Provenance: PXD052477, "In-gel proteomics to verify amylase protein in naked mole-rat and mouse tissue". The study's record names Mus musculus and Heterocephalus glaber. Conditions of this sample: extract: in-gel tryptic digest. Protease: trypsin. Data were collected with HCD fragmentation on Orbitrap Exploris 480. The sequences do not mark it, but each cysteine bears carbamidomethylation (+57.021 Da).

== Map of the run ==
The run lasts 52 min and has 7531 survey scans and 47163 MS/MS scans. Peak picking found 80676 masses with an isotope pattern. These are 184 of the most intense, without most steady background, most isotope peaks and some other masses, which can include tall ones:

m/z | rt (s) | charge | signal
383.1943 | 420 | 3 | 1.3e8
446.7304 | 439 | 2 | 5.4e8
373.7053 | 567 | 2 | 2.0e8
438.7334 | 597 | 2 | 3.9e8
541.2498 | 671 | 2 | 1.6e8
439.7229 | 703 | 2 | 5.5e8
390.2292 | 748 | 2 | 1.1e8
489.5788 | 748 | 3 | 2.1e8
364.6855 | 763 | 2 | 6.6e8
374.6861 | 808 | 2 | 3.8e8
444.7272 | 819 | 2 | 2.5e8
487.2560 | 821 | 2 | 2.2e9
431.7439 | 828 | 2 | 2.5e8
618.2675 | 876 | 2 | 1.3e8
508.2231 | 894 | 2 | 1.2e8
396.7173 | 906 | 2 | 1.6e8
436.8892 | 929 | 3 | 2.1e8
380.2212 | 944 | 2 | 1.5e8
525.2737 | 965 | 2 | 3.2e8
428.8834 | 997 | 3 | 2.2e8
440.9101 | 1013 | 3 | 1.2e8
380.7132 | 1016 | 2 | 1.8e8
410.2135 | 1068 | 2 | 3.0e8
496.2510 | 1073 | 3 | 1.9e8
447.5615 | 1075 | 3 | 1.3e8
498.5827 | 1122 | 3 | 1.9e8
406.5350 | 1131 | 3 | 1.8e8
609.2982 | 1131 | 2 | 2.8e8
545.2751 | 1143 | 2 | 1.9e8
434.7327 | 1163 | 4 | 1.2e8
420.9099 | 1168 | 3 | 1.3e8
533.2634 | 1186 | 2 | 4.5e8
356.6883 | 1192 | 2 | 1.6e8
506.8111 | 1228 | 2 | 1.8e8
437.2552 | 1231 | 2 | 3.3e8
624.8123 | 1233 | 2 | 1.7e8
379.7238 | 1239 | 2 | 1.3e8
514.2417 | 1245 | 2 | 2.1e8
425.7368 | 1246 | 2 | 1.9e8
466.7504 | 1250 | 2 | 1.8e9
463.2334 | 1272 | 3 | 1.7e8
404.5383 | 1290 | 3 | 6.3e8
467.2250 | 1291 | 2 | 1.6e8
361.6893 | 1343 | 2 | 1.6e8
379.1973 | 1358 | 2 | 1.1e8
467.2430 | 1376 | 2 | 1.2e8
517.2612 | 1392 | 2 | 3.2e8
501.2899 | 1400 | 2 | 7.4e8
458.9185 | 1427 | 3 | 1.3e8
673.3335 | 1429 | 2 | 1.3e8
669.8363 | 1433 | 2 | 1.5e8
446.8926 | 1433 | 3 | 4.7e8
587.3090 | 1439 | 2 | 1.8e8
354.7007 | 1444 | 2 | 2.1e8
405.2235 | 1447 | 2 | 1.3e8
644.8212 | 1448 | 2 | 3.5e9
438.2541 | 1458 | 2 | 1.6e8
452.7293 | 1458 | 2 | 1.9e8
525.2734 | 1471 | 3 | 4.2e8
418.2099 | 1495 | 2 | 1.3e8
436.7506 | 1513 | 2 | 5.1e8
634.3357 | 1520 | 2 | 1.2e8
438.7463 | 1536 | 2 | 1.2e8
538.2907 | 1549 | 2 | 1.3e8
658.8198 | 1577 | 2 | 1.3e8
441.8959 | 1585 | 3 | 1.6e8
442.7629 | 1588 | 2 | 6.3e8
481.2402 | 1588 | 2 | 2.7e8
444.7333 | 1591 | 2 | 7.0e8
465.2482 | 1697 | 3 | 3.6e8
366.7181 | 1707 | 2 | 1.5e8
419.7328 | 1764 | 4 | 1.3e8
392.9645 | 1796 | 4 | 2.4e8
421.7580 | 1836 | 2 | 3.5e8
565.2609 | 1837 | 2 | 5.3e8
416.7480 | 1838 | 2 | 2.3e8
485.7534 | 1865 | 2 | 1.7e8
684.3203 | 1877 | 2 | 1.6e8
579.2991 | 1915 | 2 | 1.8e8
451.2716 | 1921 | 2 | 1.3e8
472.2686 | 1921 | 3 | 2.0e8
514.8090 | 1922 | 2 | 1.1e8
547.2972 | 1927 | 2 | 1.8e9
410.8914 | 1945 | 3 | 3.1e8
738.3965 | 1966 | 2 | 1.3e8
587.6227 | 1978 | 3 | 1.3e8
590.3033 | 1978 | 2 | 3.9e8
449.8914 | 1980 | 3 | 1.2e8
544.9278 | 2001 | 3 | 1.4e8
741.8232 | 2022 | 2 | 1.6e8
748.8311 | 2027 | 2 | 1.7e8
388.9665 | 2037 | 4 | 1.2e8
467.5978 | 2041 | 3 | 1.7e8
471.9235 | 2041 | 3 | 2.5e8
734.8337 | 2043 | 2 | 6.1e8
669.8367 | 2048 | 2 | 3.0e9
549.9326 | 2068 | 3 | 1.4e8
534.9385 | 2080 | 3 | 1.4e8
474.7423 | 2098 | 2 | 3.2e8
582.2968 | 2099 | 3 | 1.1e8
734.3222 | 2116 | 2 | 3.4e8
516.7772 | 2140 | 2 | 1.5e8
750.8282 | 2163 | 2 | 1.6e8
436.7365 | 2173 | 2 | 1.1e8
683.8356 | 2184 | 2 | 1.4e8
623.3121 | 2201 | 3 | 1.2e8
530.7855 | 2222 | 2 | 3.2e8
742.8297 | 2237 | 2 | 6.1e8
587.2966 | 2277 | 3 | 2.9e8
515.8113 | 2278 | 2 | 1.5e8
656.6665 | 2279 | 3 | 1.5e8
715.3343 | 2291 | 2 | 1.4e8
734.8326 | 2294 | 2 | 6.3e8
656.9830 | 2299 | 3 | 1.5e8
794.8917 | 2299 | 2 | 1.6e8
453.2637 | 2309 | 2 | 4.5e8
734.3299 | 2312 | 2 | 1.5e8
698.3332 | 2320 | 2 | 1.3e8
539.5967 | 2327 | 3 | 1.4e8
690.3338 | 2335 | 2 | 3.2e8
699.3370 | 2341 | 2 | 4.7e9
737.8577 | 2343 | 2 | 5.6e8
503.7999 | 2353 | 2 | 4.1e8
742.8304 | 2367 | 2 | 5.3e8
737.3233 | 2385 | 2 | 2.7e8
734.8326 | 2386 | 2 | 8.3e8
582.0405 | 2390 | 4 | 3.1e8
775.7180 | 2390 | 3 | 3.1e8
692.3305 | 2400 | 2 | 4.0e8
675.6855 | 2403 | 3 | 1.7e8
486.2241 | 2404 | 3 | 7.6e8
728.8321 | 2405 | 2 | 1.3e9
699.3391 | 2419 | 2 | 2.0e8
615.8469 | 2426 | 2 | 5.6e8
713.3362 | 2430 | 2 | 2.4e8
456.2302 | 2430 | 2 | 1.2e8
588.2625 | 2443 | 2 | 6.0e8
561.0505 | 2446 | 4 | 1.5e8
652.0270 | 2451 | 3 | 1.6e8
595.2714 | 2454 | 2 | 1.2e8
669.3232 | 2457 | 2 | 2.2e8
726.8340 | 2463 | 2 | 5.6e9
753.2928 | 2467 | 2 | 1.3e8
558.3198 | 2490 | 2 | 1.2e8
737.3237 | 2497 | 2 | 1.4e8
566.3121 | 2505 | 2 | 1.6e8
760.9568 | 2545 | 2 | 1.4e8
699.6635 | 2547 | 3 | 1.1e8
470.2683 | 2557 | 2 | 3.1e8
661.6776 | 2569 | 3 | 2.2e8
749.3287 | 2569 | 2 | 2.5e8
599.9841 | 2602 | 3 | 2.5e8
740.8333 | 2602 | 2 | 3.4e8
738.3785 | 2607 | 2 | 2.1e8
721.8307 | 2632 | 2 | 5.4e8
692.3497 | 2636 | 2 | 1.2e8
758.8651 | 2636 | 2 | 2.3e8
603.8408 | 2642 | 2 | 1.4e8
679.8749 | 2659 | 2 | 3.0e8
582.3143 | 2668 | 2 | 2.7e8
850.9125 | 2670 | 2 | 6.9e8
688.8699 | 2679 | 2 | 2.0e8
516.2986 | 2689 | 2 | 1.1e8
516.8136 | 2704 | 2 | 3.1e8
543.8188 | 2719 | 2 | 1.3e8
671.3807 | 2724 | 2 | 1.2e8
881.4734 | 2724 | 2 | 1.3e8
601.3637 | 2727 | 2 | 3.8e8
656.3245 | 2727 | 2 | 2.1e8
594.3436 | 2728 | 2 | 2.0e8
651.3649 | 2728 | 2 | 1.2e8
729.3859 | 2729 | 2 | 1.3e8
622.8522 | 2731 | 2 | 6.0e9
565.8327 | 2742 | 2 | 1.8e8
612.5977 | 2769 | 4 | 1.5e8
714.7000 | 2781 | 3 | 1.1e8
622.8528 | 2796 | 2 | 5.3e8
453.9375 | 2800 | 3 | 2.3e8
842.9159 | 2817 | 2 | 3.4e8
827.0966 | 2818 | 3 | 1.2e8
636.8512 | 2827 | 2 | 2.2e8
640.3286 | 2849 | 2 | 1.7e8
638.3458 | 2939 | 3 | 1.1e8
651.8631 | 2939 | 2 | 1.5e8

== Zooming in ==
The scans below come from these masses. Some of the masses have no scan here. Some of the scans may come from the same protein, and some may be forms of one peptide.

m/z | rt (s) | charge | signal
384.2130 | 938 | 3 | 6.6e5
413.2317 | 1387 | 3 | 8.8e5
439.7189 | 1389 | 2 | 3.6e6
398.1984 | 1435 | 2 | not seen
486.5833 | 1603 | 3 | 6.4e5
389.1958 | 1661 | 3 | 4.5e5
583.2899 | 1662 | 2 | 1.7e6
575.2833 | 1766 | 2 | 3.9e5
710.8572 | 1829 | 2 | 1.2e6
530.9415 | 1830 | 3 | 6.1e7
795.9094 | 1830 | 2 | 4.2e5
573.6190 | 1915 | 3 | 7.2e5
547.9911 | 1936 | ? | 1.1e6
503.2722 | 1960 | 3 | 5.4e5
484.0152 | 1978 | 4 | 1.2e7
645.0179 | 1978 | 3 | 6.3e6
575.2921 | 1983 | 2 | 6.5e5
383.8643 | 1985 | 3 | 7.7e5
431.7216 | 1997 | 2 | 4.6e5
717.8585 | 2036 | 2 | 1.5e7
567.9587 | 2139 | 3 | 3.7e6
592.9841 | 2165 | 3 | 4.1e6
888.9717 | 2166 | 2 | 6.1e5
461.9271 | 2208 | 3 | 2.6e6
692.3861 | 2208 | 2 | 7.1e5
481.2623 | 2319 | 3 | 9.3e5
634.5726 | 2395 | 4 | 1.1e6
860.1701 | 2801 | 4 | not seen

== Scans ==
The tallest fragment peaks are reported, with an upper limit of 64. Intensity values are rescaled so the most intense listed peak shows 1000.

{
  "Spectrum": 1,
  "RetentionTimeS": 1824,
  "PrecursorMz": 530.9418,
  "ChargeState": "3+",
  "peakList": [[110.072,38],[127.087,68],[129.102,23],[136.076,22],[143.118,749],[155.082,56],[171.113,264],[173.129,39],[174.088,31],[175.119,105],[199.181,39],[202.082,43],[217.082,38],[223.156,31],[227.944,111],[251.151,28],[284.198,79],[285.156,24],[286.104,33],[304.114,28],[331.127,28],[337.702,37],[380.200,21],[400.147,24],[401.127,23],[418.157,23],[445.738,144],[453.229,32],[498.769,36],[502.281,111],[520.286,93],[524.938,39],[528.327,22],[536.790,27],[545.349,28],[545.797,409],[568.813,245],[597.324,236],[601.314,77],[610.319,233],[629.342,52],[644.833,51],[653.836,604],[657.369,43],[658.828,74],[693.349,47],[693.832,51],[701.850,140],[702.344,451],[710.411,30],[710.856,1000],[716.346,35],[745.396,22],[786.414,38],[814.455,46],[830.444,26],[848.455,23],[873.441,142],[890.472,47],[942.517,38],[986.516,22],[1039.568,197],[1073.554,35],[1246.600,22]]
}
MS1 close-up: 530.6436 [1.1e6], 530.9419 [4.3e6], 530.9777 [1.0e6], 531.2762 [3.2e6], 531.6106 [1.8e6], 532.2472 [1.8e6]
Putative peptide: GLNSESISEETLRR
Probability: 99%
Source protein: Carbamoyl-phosphate synthase [ammonia], mitochondrial (CPS1, A0A0P6J923, Heterocephalus glaber)
Ion assignments: 710.856 is y(12)++, 143.118 is a(2), 653.836 is y(11)++, 702.344 is y(12)-NH3++, 545.797 is y(9)++, 171.113 is b(2), 610.319 is y(10)++, 445.738 is y(7)++, 873.441 is y(7)-NH3, 701.850 is y(12)-H2O++, 502.281 is y(8)++, 175.119 is y(1), 601.314 is y(10)-H2O++, 644.833 is y(11)-H2O++, 890.472 is y(7), 657.369 is y(5)-NH3, 202.082 is int(NS), 524.938 is precursor-H2O+++, 217.082 is int(SE), 786.414 is y(6)-NH3, 337.702 is y(5)++, 1073.554 is y(9)-NH3, 286.104 is int(SES-H2O), 174.088 is int(NS-CO), 304.114 is int(SES), 331.127 is int(NSE), 545.349 is y(4), 536.790 is y(9)-H2O++, 285.156 is b(3), 418.157 is int(NSES), 528.327 is y(4)-NH3
Another precursor seems to contribute: AVLLGPPGAGKGTQAPR [z=3] - 284.198 is b(3), 629.342 is y(6), 814.455 is y(8), 942.517 is y(10), 1039.568 is y(11)

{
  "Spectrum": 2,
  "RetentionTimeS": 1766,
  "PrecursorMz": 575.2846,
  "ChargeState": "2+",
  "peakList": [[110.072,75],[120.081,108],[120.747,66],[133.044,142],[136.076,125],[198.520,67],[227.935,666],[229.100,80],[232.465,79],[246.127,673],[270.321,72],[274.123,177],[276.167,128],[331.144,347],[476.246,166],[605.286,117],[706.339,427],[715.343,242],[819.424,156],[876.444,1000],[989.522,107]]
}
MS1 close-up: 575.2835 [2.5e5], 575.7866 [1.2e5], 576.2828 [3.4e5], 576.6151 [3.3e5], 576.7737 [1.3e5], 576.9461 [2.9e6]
Putative peptide: CLGLTEAQ(+0.98)TR
Probability: 98%
Source protein: Carbamoyl-phosphate synthase [ammonia], mitochondrial (CPS1, A0A0P6J923, Heterocephalus glaber)
Ion assignments: 876.444 is y(8), 246.127 is a(2), 706.339 is y(6), 331.144 is b(3), 274.123 is b(2), 476.246 is y(4), 819.424 is y(7), 133.044 is a(1), 276.167 is y(2), 605.286 is y(5), 989.522 is y(9)

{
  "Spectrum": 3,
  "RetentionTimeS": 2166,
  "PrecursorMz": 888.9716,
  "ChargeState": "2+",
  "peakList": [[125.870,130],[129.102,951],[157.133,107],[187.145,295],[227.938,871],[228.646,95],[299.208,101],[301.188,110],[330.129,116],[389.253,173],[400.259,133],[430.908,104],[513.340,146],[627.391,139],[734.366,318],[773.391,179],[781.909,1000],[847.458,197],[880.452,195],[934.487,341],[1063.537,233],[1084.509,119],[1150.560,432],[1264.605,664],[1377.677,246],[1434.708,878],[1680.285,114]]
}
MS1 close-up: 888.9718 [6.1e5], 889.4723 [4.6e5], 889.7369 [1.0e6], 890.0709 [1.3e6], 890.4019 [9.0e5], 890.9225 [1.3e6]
Putative peptide: TLKGLNSESISEETLR
Probability: 99%
Source protein: Carbamoyl-phosphate synthase [ammonia], mitochondrial (CPS1, A0A0P6J923, Heterocephalus glaber)
Ion assignments: 781.909 is y(14)++, 1434.708 is y(13), 1264.605 is y(11), 1150.560 is y(10), 934.487 is y(8), 734.366 is y(6), 187.145 is a(2), 1377.677 is y(12), 1063.537 is y(9), 847.458 is y(7), 880.452 is precursor-NH3++, 773.391 is y(14)-NH3++, 389.253 is y(3), 513.340 is b(5), 627.391 is b(6), 400.259 is b(4), 299.208 is int(LKG)

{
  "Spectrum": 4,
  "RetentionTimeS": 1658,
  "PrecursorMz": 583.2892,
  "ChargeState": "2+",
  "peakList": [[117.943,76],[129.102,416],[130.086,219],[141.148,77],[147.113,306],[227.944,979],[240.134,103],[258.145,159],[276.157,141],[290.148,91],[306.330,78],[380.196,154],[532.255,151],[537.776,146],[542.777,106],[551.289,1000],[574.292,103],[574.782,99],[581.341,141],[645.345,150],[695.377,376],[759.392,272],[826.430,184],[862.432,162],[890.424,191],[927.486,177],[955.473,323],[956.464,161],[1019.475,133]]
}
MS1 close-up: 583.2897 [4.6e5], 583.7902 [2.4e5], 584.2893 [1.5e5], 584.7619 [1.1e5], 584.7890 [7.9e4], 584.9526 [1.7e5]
Putative peptide: M(+15.99)RDILNMEK
Probability: 99%
Source protein: Carbamoyl-phosphate synthase [ammonia], mitochondrial (CPS1, A0A0P6J923, Heterocephalus glaber)
Ion assignments: 551.289 is precursor-CH4SO++, 129.102 is y(1)-H2O, 955.473 is b(8)-CH4SO, 147.113 is y(1), 759.392 is b(6), 130.086 is y(1)-NH3, 890.424 is b(7), 826.430 is b(7)-CH4SO, 862.432 is y(7), 258.145 is y(2)-H2O, 380.196 is b(6)++, 532.255 is b(4), 645.345 is b(5), 276.157 is y(2), 581.341 is b(5)-CH4SO, 1019.475 is b(8), 574.292 is precursor-H2O++, 574.782 is precursor-NH3++

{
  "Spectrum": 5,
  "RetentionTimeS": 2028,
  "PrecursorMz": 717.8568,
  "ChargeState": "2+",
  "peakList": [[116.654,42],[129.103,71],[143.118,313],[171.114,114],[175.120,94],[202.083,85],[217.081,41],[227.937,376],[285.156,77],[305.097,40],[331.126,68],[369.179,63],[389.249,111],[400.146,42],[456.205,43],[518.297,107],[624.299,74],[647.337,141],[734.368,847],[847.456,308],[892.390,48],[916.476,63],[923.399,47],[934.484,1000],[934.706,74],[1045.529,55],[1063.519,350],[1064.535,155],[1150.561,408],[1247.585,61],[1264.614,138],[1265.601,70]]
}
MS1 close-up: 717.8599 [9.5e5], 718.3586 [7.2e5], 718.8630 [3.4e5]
Against scan 1, the neutral mass is about 156.10 Da lighter. The peaks in common include that scan's b(2), b(3) and y(1). Moved by the same mass: that scan's y(4) to 389.249 (y(3) here), y(7) to 734.368 (y(6) here).
Putative peptide: GLNSESISEETLR
Probability: 99%
Source protein: Carbamoyl-phosphate synthase [ammonia], mitochondrial (CPS1, A0A0P6J923, Heterocephalus glaber)
Ion assignments: 934.484 is y(8), 734.368 is y(6), 1150.561 is y(10), 1063.519 is y(9), 143.118 is a(2), 847.456 is y(7), 647.337 is y(5), 1264.614 is y(11), 171.114 is b(2), 389.249 is y(3), 518.297 is y(4), 175.120 is y(1), 202.083 is int(NS), 285.156 is b(3), 624.299 is y(11)-NH3++, 331.126 is int(NSE), 916.476 is y(8)-H2O, 1247.585 is y(11)-NH3, 1045.529 is y(9)-H2O, 217.081 is int(SE)

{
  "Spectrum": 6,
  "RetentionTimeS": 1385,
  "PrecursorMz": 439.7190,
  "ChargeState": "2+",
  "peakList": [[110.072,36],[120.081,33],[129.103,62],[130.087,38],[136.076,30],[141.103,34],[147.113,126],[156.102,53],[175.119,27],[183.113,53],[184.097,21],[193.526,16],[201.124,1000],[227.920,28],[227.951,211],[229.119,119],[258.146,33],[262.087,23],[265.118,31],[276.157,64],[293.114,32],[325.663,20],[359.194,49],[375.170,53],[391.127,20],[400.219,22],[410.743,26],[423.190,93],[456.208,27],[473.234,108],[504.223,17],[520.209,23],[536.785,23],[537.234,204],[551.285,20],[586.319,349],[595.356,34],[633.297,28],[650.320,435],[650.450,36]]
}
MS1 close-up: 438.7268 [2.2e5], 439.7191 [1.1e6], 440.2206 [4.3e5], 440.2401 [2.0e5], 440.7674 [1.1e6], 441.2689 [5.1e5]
Putative peptide: DILNM(+15.99)EK
Probability: 98%
Source protein: Carbamoyl-phosphate synthase [ammonia], mitochondrial (CPS1, A0A0P6J923, Heterocephalus glaber)
Ion assignments: 201.124 is a(2), 650.320 is y(5), 586.319 is y(5)-CH4SO, 537.234 is y(4), 147.113 is y(1), 229.119 is b(2), 473.234 is y(4)-CH4SO, 423.190 is y(3), 276.157 is y(2), 129.103 is y(1)-H2O, 375.170 is int(LNM(+15.99)), 359.194 is y(3)-CH4SO, 130.087 is y(1)-NH3, 258.146 is y(2)-H2O, 633.297 is y(5)-NH3, 520.209 is y(4)-NH3, 262.087 is int(NM(+15.99)), 325.663 is y(5)++, 391.127 is int(NM(+15.99)E)

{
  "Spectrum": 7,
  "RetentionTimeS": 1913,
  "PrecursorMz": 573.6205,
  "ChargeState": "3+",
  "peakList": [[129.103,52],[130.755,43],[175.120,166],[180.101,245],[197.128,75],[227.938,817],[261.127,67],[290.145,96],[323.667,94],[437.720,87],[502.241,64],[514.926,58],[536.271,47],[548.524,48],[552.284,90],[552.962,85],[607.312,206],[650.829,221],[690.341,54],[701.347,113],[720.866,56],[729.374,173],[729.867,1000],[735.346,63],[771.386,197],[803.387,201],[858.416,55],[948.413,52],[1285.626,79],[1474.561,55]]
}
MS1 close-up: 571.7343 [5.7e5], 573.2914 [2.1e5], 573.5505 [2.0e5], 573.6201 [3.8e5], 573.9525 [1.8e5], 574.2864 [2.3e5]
Putative peptide: IM(+15.99)GTSPLQ(+0.98)IDRAEDR
Probability: 98%
Source protein: Carbamoyl-phosphate synthase [ammonia], mitochondrial (CPS1, A0A0P6J923, Heterocephalus glaber)
Ion assignments: 729.867 is y(13)++, 650.829 is b(12)++, 607.312 is y(10)++, 803.387 is y(14)++, 771.386 is y(14)-CH4SO++, 175.120 is y(1), 701.347 is y(12)++, 290.145 is y(2), 323.667 is y(5)++, 552.284 is precursor-CH4SO+++, 437.720 is y(7)++, 197.128 is b(2)-CH4SO, 261.127 is b(2), 502.241 is y(8)++, 720.866 is y(13)-H2O++

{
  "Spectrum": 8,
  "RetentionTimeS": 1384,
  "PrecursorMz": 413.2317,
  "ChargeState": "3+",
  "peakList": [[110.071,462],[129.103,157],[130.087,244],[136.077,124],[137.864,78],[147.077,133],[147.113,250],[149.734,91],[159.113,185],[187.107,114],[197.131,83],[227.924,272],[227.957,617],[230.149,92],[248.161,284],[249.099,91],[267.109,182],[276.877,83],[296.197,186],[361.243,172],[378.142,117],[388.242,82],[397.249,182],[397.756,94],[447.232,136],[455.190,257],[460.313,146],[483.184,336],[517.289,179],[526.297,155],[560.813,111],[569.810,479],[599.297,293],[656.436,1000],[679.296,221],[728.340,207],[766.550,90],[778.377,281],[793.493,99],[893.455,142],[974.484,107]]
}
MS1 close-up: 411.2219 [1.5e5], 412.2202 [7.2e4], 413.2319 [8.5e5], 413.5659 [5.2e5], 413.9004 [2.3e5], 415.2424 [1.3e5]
Putative peptide: VSQ(+0.98)EHPVVLTK
Probability: 98%
Source protein: Carbamoyl-phosphate synthase [ammonia], mitochondrial (CPS1, A0A0P6J923, Heterocephalus glaber)
Ion assignments: 656.436 is y(6), 569.810 is y(10)++, 110.071 is Imm-H, 483.184 is int(SQ(+0.98)EH), 248.161 is y(2), 778.377 is b(7), 147.113 is y(1), 130.087 is y(1)-NH3, 679.296 is b(6), 296.197 is int(PVV), 159.113 is a(2), 267.109 is int(EH), 397.249 is y(7)++, 517.289 is y(9)-H2O++, 361.243 is y(3), 129.103 is y(1)-H2O, 526.297 is y(9)++, 460.313 is y(4), 187.107 is b(2), 560.813 is y(10)-H2O++, 793.493 is y(7), 230.149 is y(2)-H2O, 249.099 is int(EH-H2O), 388.242 is y(7)-H2O++

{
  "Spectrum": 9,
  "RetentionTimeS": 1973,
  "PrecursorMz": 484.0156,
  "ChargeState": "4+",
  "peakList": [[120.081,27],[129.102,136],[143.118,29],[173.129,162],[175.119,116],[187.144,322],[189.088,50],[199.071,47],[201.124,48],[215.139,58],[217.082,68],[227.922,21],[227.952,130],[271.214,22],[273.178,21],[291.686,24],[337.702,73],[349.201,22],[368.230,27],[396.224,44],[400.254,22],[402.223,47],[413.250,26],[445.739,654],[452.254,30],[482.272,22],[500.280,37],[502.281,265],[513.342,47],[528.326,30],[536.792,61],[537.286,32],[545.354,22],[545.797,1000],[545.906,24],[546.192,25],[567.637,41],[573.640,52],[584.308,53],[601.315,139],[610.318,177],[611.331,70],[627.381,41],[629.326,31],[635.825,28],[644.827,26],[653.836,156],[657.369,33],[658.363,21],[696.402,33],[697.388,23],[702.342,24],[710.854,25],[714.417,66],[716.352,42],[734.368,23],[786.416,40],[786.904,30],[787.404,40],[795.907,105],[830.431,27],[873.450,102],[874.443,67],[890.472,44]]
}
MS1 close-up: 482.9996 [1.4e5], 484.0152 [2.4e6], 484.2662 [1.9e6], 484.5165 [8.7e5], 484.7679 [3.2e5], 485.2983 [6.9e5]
Against scan 3, the neutral mass is about 156.10 Da heavier. Recurring here: scan 3's b(4), b(5) and b(6). Moved by the same mass: scan 3's y(3) to 545.354 (y(4) here), y(6) to 890.472 (y(7) here).
Putative peptide: TLKGLNSESISEETLRR
Probability: 99%
Source protein: Carbamoyl-phosphate synthase [ammonia], mitochondrial (CPS1, A0A0P6J923, Heterocephalus glaber)
Ion assignments: 545.797 is y(9)++, 445.739 is y(7)++, 187.144 is a(2), 502.281 is y(8)++, 610.318 is y(10)++, 173.129 is int(SI-CO), 653.836 is y(11)++, 601.315 is y(10)-H2O++, 175.119 is y(1), 795.907 is y(14)++, 873.450 is y(7)-NH3, 337.702 is y(5)++, 611.331 is y(16)+++, 217.082 is int(SE), 714.417 is b(7), 536.792 is y(9)-H2O++, 215.139 is b(2), 573.640 is y(15)+++, 189.088 is int(SE-CO), 201.124 is int(SI), 513.342 is b(5), 402.223 is y(6)++, 199.071 is int(SE-H2O), 890.472 is y(7), 627.381 is b(6), 787.404 is y(14)-NH3++, 786.416 is y(6)-NH3, 500.280 is int(ETLR), 696.402 is b(7)-H2O, 657.369 is y(5)-NH3, 537.286 is y(9)-NH3++, 786.904 is y(14)-H2O++, 528.326 is y(4)-NH3, 413.250 is int(KGLN), 644.827 is y(11)-H2O++, 710.854 is y(12)++, 702.342 is y(12)-NH3++, 697.388 is b(7)-NH3, 400.254 is b(4), 349.201 is b(7)-NH3++, 545.354 is y(4), 273.178 is y(4)++

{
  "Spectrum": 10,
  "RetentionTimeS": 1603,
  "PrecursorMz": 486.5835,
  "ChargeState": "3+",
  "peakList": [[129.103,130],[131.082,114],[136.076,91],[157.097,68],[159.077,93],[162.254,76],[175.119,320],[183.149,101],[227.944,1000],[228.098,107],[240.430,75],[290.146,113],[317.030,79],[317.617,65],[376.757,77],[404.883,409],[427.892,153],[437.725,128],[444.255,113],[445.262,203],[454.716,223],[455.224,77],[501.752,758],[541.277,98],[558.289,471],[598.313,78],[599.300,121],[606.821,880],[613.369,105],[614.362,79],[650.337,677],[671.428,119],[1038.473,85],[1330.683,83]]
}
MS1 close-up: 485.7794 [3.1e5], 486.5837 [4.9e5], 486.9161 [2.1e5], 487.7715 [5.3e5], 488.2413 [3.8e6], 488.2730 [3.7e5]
Relative to scan 7, the neutral mass is about 261.11 Da lighter. The peaks in common include scan 7's y(1), y(2) and y(7)++.
Putative peptide: GTSPLQIDRAEDR
Probability: 99%
Source protein: Carbamoyl-phosphate synthase [ammonia], mitochondrial (CPS1, A0A0P6J923, Heterocephalus glaber)
Ion assignments: 606.821 is y(10)++, 501.752 is y(8)++, 650.337 is y(11)++, 558.289 is y(9)++, 404.883 is y(10)+++, 175.119 is y(1), 437.725 is y(7)++, 131.082 is a(2), 290.146 is y(2), 228.098 is b(3)-H2O, 159.077 is b(2), 598.313 is y(10)-NH3++

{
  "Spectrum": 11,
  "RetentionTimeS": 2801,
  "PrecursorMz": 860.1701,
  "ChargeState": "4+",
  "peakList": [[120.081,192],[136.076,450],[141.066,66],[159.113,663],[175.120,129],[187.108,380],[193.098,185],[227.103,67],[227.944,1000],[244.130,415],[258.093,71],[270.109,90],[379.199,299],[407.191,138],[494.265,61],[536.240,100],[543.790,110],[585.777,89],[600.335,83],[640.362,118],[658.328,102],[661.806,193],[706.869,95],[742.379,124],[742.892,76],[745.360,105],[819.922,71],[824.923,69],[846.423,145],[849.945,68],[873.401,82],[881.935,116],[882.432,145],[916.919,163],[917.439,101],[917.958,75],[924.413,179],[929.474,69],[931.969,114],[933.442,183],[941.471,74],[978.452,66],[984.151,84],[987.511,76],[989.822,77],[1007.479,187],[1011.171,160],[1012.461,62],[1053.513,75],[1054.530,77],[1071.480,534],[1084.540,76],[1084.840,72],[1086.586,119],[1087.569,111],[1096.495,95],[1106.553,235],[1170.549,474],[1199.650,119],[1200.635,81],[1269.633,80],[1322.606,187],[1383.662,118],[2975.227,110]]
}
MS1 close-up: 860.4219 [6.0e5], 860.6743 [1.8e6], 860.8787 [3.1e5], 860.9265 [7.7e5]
Putative peptide: SVGYPCLLRPSYVLSGSAM(+15.99)NVVFSEEEM(+15.99)KR
Probability: 90%
Source protein: Carbamoyl-phosphate synthase [ammonia], mitochondrial (CPS1, A0A0P6J923, Heterocephalus glaber)
Ion assignments: 159.113 is a(2), 1071.480 is y(8), 1170.549 is y(9), 136.076 is Imm-Y, 244.130 is b(3), 187.108 is b(2), 379.199 is a(4), 1106.553 is y(9)-CH4SO, 120.081 is Imm-F, 1007.479 is y(8)-CH4SO, 924.413 is y(7), 916.919 is y(16)++, 1011.171 is y(26)+++, 407.191 is b(4), 175.120 is y(1), 1383.662 is y(11), 640.362 is int(PCLLR), 536.240 is y(8)++, 585.777 is y(9)++, 873.401 is y(15)++, 1269.633 is y(10), 1084.540 is y(28)+++, 258.093 is int(PC)

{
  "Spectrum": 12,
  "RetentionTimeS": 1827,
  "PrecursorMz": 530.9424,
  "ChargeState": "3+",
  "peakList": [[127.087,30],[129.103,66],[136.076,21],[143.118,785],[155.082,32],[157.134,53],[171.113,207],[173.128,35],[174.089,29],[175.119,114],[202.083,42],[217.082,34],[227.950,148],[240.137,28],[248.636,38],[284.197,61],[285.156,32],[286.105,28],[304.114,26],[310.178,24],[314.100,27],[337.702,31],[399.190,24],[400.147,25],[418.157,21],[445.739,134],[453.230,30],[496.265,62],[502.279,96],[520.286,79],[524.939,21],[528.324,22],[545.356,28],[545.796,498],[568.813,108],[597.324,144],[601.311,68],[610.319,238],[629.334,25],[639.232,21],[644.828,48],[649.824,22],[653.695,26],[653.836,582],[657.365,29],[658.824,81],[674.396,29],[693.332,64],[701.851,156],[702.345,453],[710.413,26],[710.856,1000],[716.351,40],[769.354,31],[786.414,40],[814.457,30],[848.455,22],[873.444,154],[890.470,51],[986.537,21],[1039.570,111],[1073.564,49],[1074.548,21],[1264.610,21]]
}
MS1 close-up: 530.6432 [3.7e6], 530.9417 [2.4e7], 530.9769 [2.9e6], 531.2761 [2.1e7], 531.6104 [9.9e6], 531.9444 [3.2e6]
Same precursor as scan 1 and at about the same time. Recurring here: that scan's y(5)++, y(7), y(7)++, y(8)++, y(9)++, y(10)++, y(11)++ and y(12)++.
Putative peptide: GLNSESISEETLRR
Probability: 99%
Source protein: Carbamoyl-phosphate synthase [ammonia], mitochondrial (CPS1, A0A0P6J923, Heterocephalus glaber)
Ion assignments: 710.856 is y(12)++, 143.118 is a(2), 653.836 is y(11)++, 545.796 is y(9)++, 702.345 is y(12)-NH3++, 610.319 is y(10)++, 171.113 is b(2), 701.851 is y(12)-H2O++, 873.444 is y(7)-NH3, 445.739 is y(7)++, 175.119 is y(1), 502.279 is y(8)++, 601.311 is y(10)-H2O++, 890.470 is y(7), 1073.564 is y(9)-NH3, 644.828 is y(11)-H2O++, 202.083 is int(NS), 786.414 is y(6)-NH3, 217.082 is int(SE), 285.156 is b(3), 337.702 is y(5)++, 174.089 is int(NS-CO), 674.396 is y(5), 657.365 is y(5)-NH3, 545.356 is y(4), 286.105 is int(SES-H2O), 304.114 is int(SES), 528.324 is y(4)-NH3, 986.537 is y(8)-NH3, 524.939 is precursor-H2O+++, 418.157 is int(NSES)
Another precursor seems to contribute: AVLLGPPGAGKGTQAPR [z=3] - 284.197 is b(3), 629.334 is y(6), 814.457 is y(8), 1039.570 is y(11)

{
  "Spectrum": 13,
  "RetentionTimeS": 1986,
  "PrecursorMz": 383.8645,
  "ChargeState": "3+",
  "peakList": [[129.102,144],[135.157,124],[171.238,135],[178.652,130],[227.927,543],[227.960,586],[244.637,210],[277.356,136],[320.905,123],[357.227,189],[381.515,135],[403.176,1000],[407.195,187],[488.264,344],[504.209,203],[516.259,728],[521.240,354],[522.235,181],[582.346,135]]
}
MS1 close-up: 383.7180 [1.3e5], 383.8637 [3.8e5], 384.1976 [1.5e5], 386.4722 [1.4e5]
Putative peptide: MRDILNMEK
Probability: 99%
Source protein: Carbamoyl-phosphate synthase [ammonia], mitochondrial (CPS1, A0A0P6J923, Heterocephalus glaber)
Ion assignments: 403.176 is b(3), 516.259 is b(4), 521.240 is y(4), 488.264 is a(4), 504.209 is y(4)-NH3, 407.195 is y(3), 129.102 is y(1)-H2O

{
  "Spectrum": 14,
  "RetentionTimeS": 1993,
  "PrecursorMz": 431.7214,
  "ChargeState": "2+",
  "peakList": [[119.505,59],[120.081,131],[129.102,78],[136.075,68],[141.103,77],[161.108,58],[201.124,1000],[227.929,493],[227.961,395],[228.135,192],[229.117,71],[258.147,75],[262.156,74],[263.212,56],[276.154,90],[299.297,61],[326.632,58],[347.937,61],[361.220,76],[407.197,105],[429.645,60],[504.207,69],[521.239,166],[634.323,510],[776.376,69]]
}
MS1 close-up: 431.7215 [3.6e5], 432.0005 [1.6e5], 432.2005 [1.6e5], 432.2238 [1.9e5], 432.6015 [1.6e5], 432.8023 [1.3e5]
Against scan 6, the neutral mass is about 16.00 Da lighter. The peaks in common include scan 6's b(2) and y(2). Shifted by that mass: scan 6's y(3) to 407.197, y(4) to 521.239, y(5) to 634.323.
Putative peptide: DILNMEK
Probability: 95%
Source protein: Carbamoyl-phosphate synthase [ammonia], mitochondrial (CPS1, A0A0P6J923, Heterocephalus glaber)
Ion assignments: 201.124 is a(2), 634.323 is y(5), 228.135 is int(LN), 521.239 is y(4), 407.197 is y(3), 276.154 is y(2), 129.102 is y(1)-H2O, 258.147 is y(2)-H2O, 229.117 is b(2), 504.207 is y(4)-NH3

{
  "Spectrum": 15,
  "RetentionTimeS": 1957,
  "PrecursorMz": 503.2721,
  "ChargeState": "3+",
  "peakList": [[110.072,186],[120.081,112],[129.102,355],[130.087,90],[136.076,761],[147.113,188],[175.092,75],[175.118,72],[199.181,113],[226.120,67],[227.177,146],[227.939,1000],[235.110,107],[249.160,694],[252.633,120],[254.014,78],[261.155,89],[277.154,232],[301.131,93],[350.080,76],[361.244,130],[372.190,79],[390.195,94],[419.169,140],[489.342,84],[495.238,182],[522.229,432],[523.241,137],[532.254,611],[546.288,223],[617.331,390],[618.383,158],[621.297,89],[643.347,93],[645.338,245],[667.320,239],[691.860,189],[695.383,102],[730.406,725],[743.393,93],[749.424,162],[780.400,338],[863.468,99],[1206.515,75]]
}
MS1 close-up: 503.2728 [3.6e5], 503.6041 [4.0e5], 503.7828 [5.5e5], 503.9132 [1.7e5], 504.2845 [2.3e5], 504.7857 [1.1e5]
Against scan 4, the neutral mass is about 342.23 Da heavier. Shared peaks include scan 4's b(4), b(5) and y(1). Moved by the same mass: scan 4's y(2) to 618.383 (y(5) here).
Putative peptide: M(+15.99)RDILNMEKTLK
Probability: 99%
Source protein: Carbamoyl-phosphate synthase [ammonia], mitochondrial (CPS1, A0A0P6J923, Heterocephalus glaber)
Ion assignments: 532.254 is b(4), 129.102 is y(1)-H2O, 645.338 is b(5), 147.113 is y(1), 749.424 is y(6), 618.383 is y(5), 419.169 is b(3), 361.244 is y(3), 695.383 is b(6)-CH4SO, 863.468 is y(7), 130.087 is y(1)-NH3, 489.342 is y(4)

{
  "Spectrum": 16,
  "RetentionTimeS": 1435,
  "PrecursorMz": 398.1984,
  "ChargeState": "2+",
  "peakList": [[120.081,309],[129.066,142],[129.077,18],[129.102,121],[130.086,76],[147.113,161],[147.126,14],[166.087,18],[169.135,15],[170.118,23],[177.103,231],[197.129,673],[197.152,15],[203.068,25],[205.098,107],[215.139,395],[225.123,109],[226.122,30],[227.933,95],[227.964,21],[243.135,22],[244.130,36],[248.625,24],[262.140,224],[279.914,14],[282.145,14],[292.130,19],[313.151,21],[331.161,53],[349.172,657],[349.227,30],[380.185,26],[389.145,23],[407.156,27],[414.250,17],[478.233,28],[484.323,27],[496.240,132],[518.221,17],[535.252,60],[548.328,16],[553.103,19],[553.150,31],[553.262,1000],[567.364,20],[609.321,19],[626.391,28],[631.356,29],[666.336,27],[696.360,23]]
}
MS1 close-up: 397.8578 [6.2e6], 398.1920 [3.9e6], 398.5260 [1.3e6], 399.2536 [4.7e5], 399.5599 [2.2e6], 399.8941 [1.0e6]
Putative peptide: EIGFSDK
Probability: 99%
Source protein: Carbamoyl-phosphate synthase [ammonia], mitochondrial (CPS1, A0A0P6J923, Heterocephalus glaber)
Ion assignments: 553.262 is y(5), 349.172 is y(3), 215.139 is a(2), 120.081 is Imm-F, 177.103 is int(GF-CO), 262.140 is y(2), 147.113 is y(1), 496.240 is y(4), 129.102 is y(1)-H2O, 225.123 is b(2)-H2O, 205.098 is int(GF), 130.086 is y(1)-NH3, 535.252 is y(5)-H2O, 331.161 is y(3)-H2O, 244.130 is y(2)-H2O, 478.233 is y(4)-H2O, 407.156 is int(GFSD), 203.068 is int(SD), 248.625 is y(4)++, 243.135 is b(2), 292.130 is int(GFS), 282.145 is b(3)-H2O

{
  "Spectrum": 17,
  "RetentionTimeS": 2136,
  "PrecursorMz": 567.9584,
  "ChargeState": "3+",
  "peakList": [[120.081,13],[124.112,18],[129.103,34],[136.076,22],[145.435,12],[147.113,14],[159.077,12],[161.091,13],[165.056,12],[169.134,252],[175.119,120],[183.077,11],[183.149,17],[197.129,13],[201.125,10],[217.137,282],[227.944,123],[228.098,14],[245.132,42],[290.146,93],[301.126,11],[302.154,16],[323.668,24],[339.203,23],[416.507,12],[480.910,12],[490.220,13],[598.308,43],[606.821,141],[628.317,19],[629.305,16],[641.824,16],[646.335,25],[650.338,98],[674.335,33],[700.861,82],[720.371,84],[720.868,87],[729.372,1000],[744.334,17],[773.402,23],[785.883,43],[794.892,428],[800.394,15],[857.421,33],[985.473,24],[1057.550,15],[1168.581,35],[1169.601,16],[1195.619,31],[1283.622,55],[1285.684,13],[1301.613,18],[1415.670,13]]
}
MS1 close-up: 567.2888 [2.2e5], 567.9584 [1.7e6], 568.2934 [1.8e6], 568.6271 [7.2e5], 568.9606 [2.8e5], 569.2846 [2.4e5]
Against scan 10, the neutral mass is about 244.12 Da heavier. Shared peaks include that scan's y(1), y(2) and y(11)++.
Putative peptide: IMGTSPLQIDRAEDR
Probability: 99%
Source protein: Carbamoyl-phosphate synthase [ammonia], mitochondrial (CPS1, A0A0P6J923, Heterocephalus glaber)
Ion assignments: 729.372 is y(13)++, 794.892 is y(14)++, 217.137 is a(2), 606.821 is b(11)++, 175.119 is y(1), 650.338 is y(11)++, 290.146 is y(2), 720.868 is y(13)-H2O++ isotope, 720.371 is y(13)-H2O++, 700.861 is y(12)++, 785.883 is y(14)-H2O++, 598.308 is b(11)-NH3++, 245.132 is b(2), 857.421 is y(7)-NH3, 1195.619 is b(11)-NH3, 985.473 is y(8)-NH3, 323.668 is y(5)++, 339.203 is int(PLQ), 628.317 is y(5)-H2O, 744.334 is y(6)-NH3, 629.305 is y(5)-NH3, 302.154 is b(3), 641.824 is y(11)-NH3++, 159.077 is int(GT)

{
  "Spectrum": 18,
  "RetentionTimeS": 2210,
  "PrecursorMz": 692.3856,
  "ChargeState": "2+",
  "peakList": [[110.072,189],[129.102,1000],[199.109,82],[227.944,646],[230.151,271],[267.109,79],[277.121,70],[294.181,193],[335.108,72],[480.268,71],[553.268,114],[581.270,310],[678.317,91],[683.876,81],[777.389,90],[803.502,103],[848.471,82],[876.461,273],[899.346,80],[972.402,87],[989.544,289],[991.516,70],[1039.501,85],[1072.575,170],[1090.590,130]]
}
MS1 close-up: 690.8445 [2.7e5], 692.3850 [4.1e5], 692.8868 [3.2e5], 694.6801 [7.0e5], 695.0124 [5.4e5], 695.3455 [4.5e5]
Putative peptide: VSQEHPVVLTKF
Probability: 99%
Source protein: Carbamoyl-phosphate synthase [ammonia], mitochondrial (CPS1, A0A0P6J923, Heterocephalus glaber)
Ion assignments: 581.270 is b(5), 989.544 is b(9), 876.461 is b(8), 230.151 is int(TK), 294.181 is y(2), 110.072 is Imm-H, 1072.575 is b(10)-H2O, 1090.590 is b(10), 803.502 is y(7), 678.317 is b(6), 777.389 is b(7), 683.876 is precursor-NH3++, 267.109 is int(EH)

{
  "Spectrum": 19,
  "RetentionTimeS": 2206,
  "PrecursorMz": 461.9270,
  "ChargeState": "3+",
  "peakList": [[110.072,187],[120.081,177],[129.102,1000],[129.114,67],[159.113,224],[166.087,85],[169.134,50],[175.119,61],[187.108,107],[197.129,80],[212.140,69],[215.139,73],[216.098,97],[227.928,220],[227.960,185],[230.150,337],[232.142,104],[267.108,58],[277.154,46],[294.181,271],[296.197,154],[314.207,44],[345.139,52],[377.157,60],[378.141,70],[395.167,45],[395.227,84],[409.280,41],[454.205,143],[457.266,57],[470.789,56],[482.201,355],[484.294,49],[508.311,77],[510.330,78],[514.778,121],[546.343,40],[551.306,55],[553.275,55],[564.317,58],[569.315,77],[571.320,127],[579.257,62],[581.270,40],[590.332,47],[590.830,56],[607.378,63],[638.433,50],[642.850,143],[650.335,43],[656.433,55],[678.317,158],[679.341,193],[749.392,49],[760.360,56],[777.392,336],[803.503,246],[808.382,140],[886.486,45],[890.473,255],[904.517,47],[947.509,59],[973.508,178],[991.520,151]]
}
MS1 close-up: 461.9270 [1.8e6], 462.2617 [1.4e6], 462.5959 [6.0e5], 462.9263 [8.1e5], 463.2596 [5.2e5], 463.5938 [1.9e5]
Same neutral mass as scan 18, at another charge and at about the same time. Recurring here: scan 18's b(5), b(6), b(7), y(2) and y(7).
Putative peptide: VSQEHPVVLTKF
Probability: 99%
Source protein: Carbamoyl-phosphate synthase [ammonia], mitochondrial (CPS1, A0A0P6J923, Heterocephalus glaber)
Ion assignments: 482.201 is int(SQEH), 777.392 is b(7), 294.181 is y(2), 803.503 is y(7), 159.113 is a(2), 110.072 is Imm-H, 120.081 is Imm-F, 678.317 is b(6), 296.197 is int(PVV), 642.850 is y(11)++, 187.108 is b(2), 166.087 is y(1), 395.227 is y(3), 510.330 is int(PVVLT), 508.311 is y(4), 607.378 is y(5), 377.157 is int(QEH-H2O), 760.360 is b(7)-NH3, 590.830 is y(10)-NH3++, 470.789 is y(8)++, 553.275 is a(5), 345.139 is int(SQE), 749.392 is a(7), 590.332 is y(10)-H2O++, 277.154 is y(2)-NH3, 395.167 is int(QEH), 314.207 is int(VLT), 409.280 is int(PVVL), 581.270 is b(5)

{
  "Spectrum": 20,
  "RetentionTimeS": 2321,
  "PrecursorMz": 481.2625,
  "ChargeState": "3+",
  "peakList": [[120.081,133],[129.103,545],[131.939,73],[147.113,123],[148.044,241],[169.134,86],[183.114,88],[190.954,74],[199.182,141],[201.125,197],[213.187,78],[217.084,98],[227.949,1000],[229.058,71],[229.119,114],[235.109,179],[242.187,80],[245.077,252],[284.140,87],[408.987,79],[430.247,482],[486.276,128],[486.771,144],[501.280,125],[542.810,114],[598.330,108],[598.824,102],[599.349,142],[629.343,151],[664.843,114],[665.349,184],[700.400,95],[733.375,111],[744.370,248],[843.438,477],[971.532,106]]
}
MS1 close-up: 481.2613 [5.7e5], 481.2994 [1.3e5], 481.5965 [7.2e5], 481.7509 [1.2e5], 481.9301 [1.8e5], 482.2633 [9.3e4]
Putative peptide: LDELKVDQAPWK
Probability: 99%
Source protein: Carbamoyl-phosphate synthase [ammonia], mitochondrial (CPS1, A0A0P6J923, Heterocephalus glaber)
Ion assignments: 129.103 is y(1)-H2O, 430.247 is y(3), 843.438 is y(7), 245.077 is int(DE), 744.370 is y(6), 201.125 is a(2), 665.349 is y(11)++ isotope, 629.343 is y(5), 599.349 is b(5), 486.276 is y(8)++, 501.280 is y(4), 147.113 is y(1), 664.843 is y(11)++, 542.810 is y(9)++, 229.119 is b(2), 598.330 is y(10)-H2O++, 971.532 is y(8), 598.824 is y(10)-NH3++, 217.084 is int(DE-CO), 284.140 is int(PW), 242.187 is int(LK)

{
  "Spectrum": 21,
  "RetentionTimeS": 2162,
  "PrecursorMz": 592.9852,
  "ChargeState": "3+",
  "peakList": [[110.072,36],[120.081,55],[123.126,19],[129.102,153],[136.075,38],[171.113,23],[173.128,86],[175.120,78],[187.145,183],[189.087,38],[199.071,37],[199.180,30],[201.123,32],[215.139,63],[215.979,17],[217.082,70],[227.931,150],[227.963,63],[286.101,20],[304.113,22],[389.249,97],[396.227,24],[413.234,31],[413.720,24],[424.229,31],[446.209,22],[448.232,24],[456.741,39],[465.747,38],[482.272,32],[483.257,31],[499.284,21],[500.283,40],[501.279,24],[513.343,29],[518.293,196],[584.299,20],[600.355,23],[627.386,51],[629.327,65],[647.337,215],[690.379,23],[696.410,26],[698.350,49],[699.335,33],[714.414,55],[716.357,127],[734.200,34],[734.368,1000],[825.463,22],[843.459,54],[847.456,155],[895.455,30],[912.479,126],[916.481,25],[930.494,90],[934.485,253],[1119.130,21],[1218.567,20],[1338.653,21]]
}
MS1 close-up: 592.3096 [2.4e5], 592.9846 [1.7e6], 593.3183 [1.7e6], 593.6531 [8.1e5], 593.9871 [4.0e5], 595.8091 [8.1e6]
The same neutral mass as scan 3, at another charge and at about the same time. Recurring here: scan 3's b(5), b(6), y(3), y(6), y(7) and y(8).
Putative peptide: TLKGLNSESISEETLR
Probability: 99%
Source protein: Carbamoyl-phosphate synthase [ammonia], mitochondrial (CPS1, A0A0P6J923, Heterocephalus glaber)
Ion assignments: 734.368 is y(6), 934.485 is y(8), 647.337 is y(5), 518.293 is y(4), 187.145 is a(2), 847.456 is y(7), 716.357 is y(6)-H2O, 912.479 is b(9)-H2O, 389.249 is y(3), 930.494 is b(9), 173.128 is int(SI-CO), 175.120 is y(1), 217.082 is int(SE), 629.327 is y(5)-H2O, 215.139 is b(2), 714.414 is b(7), 843.459 is b(8), 627.386 is b(6), 500.283 is y(4)-H2O, 456.741 is b(9)-H2O++, 189.087 is int(SE-CO), 465.747 is b(9)++, 199.071 is int(SE-H2O), 201.123 is int(SI), 424.229 is y(7)++, 513.343 is b(5), 696.410 is b(7)-H2O, 916.481 is y(8)-H2O, 413.720 is b(8)-NH3++, 171.113 is int(GL), 304.113 is int(SES)

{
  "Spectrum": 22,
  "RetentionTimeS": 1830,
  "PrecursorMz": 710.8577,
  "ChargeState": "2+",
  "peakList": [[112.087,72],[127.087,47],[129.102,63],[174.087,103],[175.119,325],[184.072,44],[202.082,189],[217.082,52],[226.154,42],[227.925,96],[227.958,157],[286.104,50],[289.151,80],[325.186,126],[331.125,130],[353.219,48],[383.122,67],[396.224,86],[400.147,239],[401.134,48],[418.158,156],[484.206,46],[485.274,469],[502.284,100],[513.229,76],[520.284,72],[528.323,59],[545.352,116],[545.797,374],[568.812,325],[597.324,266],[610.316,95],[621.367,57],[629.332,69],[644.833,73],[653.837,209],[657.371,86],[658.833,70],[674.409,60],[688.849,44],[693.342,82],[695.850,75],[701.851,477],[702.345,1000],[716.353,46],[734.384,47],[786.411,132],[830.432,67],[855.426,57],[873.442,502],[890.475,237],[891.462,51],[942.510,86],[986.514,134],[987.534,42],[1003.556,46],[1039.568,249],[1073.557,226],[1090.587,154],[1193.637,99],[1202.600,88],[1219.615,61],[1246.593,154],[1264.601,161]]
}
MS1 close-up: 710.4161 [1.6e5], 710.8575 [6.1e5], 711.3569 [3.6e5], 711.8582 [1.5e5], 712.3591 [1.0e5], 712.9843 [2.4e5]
Relative to scan 1, the neutral mass is about 170.10 Da lighter. The two peak together, so the shorter may have broken off the longer in the ion source. Recurring here: scan 1's y(1), y(4), y(7), y(8)++, y(9)++, y(10)++ and y(11)++.
Putative peptide: NSESISEETLRR
Probability: 99%
Source protein: Carbamoyl-phosphate synthase [ammonia], mitochondrial (CPS1, A0A0P6J923, Heterocephalus glaber)
Ion assignments: 702.345 is precursor-NH3++, 873.442 is y(7)-NH3, 701.851 is precursor-H2O++, 545.797 is y(9)++, 175.119 is y(1), 400.147 is b(4)-H2O, 890.475 is y(7), 1073.557 is y(9)-NH3, 653.837 is y(11)++, 202.082 is b(2), 418.158 is b(4), 1090.587 is y(9), 1246.593 is b(11), 786.411 is y(6)-NH3, 331.125 is b(3), 545.352 is y(4), 174.087 is a(2), 502.284 is y(8)++, 610.316 is y(10)++, 1202.600 is y(10)-NH3, 657.371 is y(5)-NH3, 513.229 is b(5)-H2O, 644.833 is y(11)-H2O++, 112.087 is Imm-R-NH3, 528.323 is y(4)-NH3, 217.082 is int(SE), 401.134 is b(4)-NH3, 1003.556 is y(8), 184.072 is b(2)-H2O

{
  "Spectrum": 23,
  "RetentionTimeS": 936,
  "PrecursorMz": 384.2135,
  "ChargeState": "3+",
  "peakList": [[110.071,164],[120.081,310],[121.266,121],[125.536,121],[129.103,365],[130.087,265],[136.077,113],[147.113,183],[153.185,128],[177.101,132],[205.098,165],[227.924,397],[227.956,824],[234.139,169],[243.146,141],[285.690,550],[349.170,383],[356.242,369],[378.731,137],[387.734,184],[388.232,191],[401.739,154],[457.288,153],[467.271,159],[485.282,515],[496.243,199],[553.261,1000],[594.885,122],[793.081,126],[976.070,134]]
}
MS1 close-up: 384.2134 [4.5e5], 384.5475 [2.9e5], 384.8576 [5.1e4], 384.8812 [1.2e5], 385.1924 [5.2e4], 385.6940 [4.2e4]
Compared with scan 16, this peptide measures about 355.24 Da heavier. Recurring here: scan 16's y(1), y(3), y(4) and y(5).
Putative peptide: RAKEIGFSDK
Probability: 99%
Source protein: Carbamoyl-phosphate synthase [ammonia], mitochondrial (CPS1, A0A0P6J923, Heterocephalus glaber)
Ion assignments: 553.261 is y(5), 485.282 is b(4), 349.170 is y(3), 356.242 is b(3), 129.103 is y(1)-H2O, 120.081 is Imm-F, 130.087 is y(1)-NH3, 496.243 is y(4), 147.113 is y(1), 234.139 is b(4)-H2O++, 205.098 is int(GF), 467.271 is b(4)-H2O, 401.739 is b(7)++, 457.288 is a(4), 243.146 is b(4)++, 177.101 is int(GF-CO)

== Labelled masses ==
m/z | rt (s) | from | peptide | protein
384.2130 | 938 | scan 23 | RAKEIGFSDK | CPS1
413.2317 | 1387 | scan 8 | VSQ(+0.98)EHPVVLTK | CPS1
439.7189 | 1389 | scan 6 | DILNM(+15.99)EK | CPS1
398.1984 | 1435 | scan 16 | EIGFSDK | CPS1
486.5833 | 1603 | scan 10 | GTSPLQIDRAEDR | CPS1
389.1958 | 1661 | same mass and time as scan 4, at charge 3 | M(+15.99)RDILNMEK | CPS1
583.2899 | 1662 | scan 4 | M(+15.99)RDILNMEK | CPS1
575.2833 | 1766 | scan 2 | CLGLTEAQ(+0.98)TR | CPS1
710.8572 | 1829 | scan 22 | NSESISEETLRR | CPS1
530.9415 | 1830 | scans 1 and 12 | GLNSESISEETLRR | CPS1
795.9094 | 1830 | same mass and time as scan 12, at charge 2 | GLNSESISEETLRR | CPS1
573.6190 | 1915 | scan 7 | IM(+15.99)GTSPLQ(+0.98)IDRAEDR | CPS1
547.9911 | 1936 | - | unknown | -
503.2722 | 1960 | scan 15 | M(+15.99)RDILNMEKTLK | CPS1
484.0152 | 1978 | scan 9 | TLKGLNSESISEETLRR | CPS1
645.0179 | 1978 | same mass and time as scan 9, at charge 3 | TLKGLNSESISEETLRR | CPS1
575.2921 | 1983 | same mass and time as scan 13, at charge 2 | MRDILNMEK | CPS1
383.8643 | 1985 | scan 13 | MRDILNMEK | CPS1
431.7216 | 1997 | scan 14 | DILNMEK | CPS1
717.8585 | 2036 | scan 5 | GLNSESISEETLR | CPS1
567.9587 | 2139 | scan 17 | IMGTSPLQIDRAEDR | CPS1
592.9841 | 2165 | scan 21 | TLKGLNSESISEETLR | CPS1
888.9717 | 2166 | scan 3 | TLKGLNSESISEETLR | CPS1
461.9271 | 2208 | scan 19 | VSQEHPVVLTKF | CPS1
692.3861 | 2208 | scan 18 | VSQEHPVVLTKF | CPS1
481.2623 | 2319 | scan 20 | LDELKVDQAPWK | CPS1
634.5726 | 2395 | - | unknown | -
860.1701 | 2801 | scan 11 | SVGYPCLLRPSYVLSGSAM(+15.99)NVVFSEEEM(+15.99)KR | CPS1

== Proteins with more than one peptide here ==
- Scans 1, 2, 3, 4, 5, 6, 7, 8, 9, 10, 11, 12, 13, 14, 15, 16, 17, 18, 19, 20, 21, 22 and 23: 17 peptides of Carbamoyl-phosphate synthase [ammonia], mitochondrial (CPS1, A0A0P6J923, Heterocephalus glaber). These scans cover residues 882-916, 921-930, 1076-1090, 1097-1108, 1122-1151 and 1159-1170 of its 1501 residues.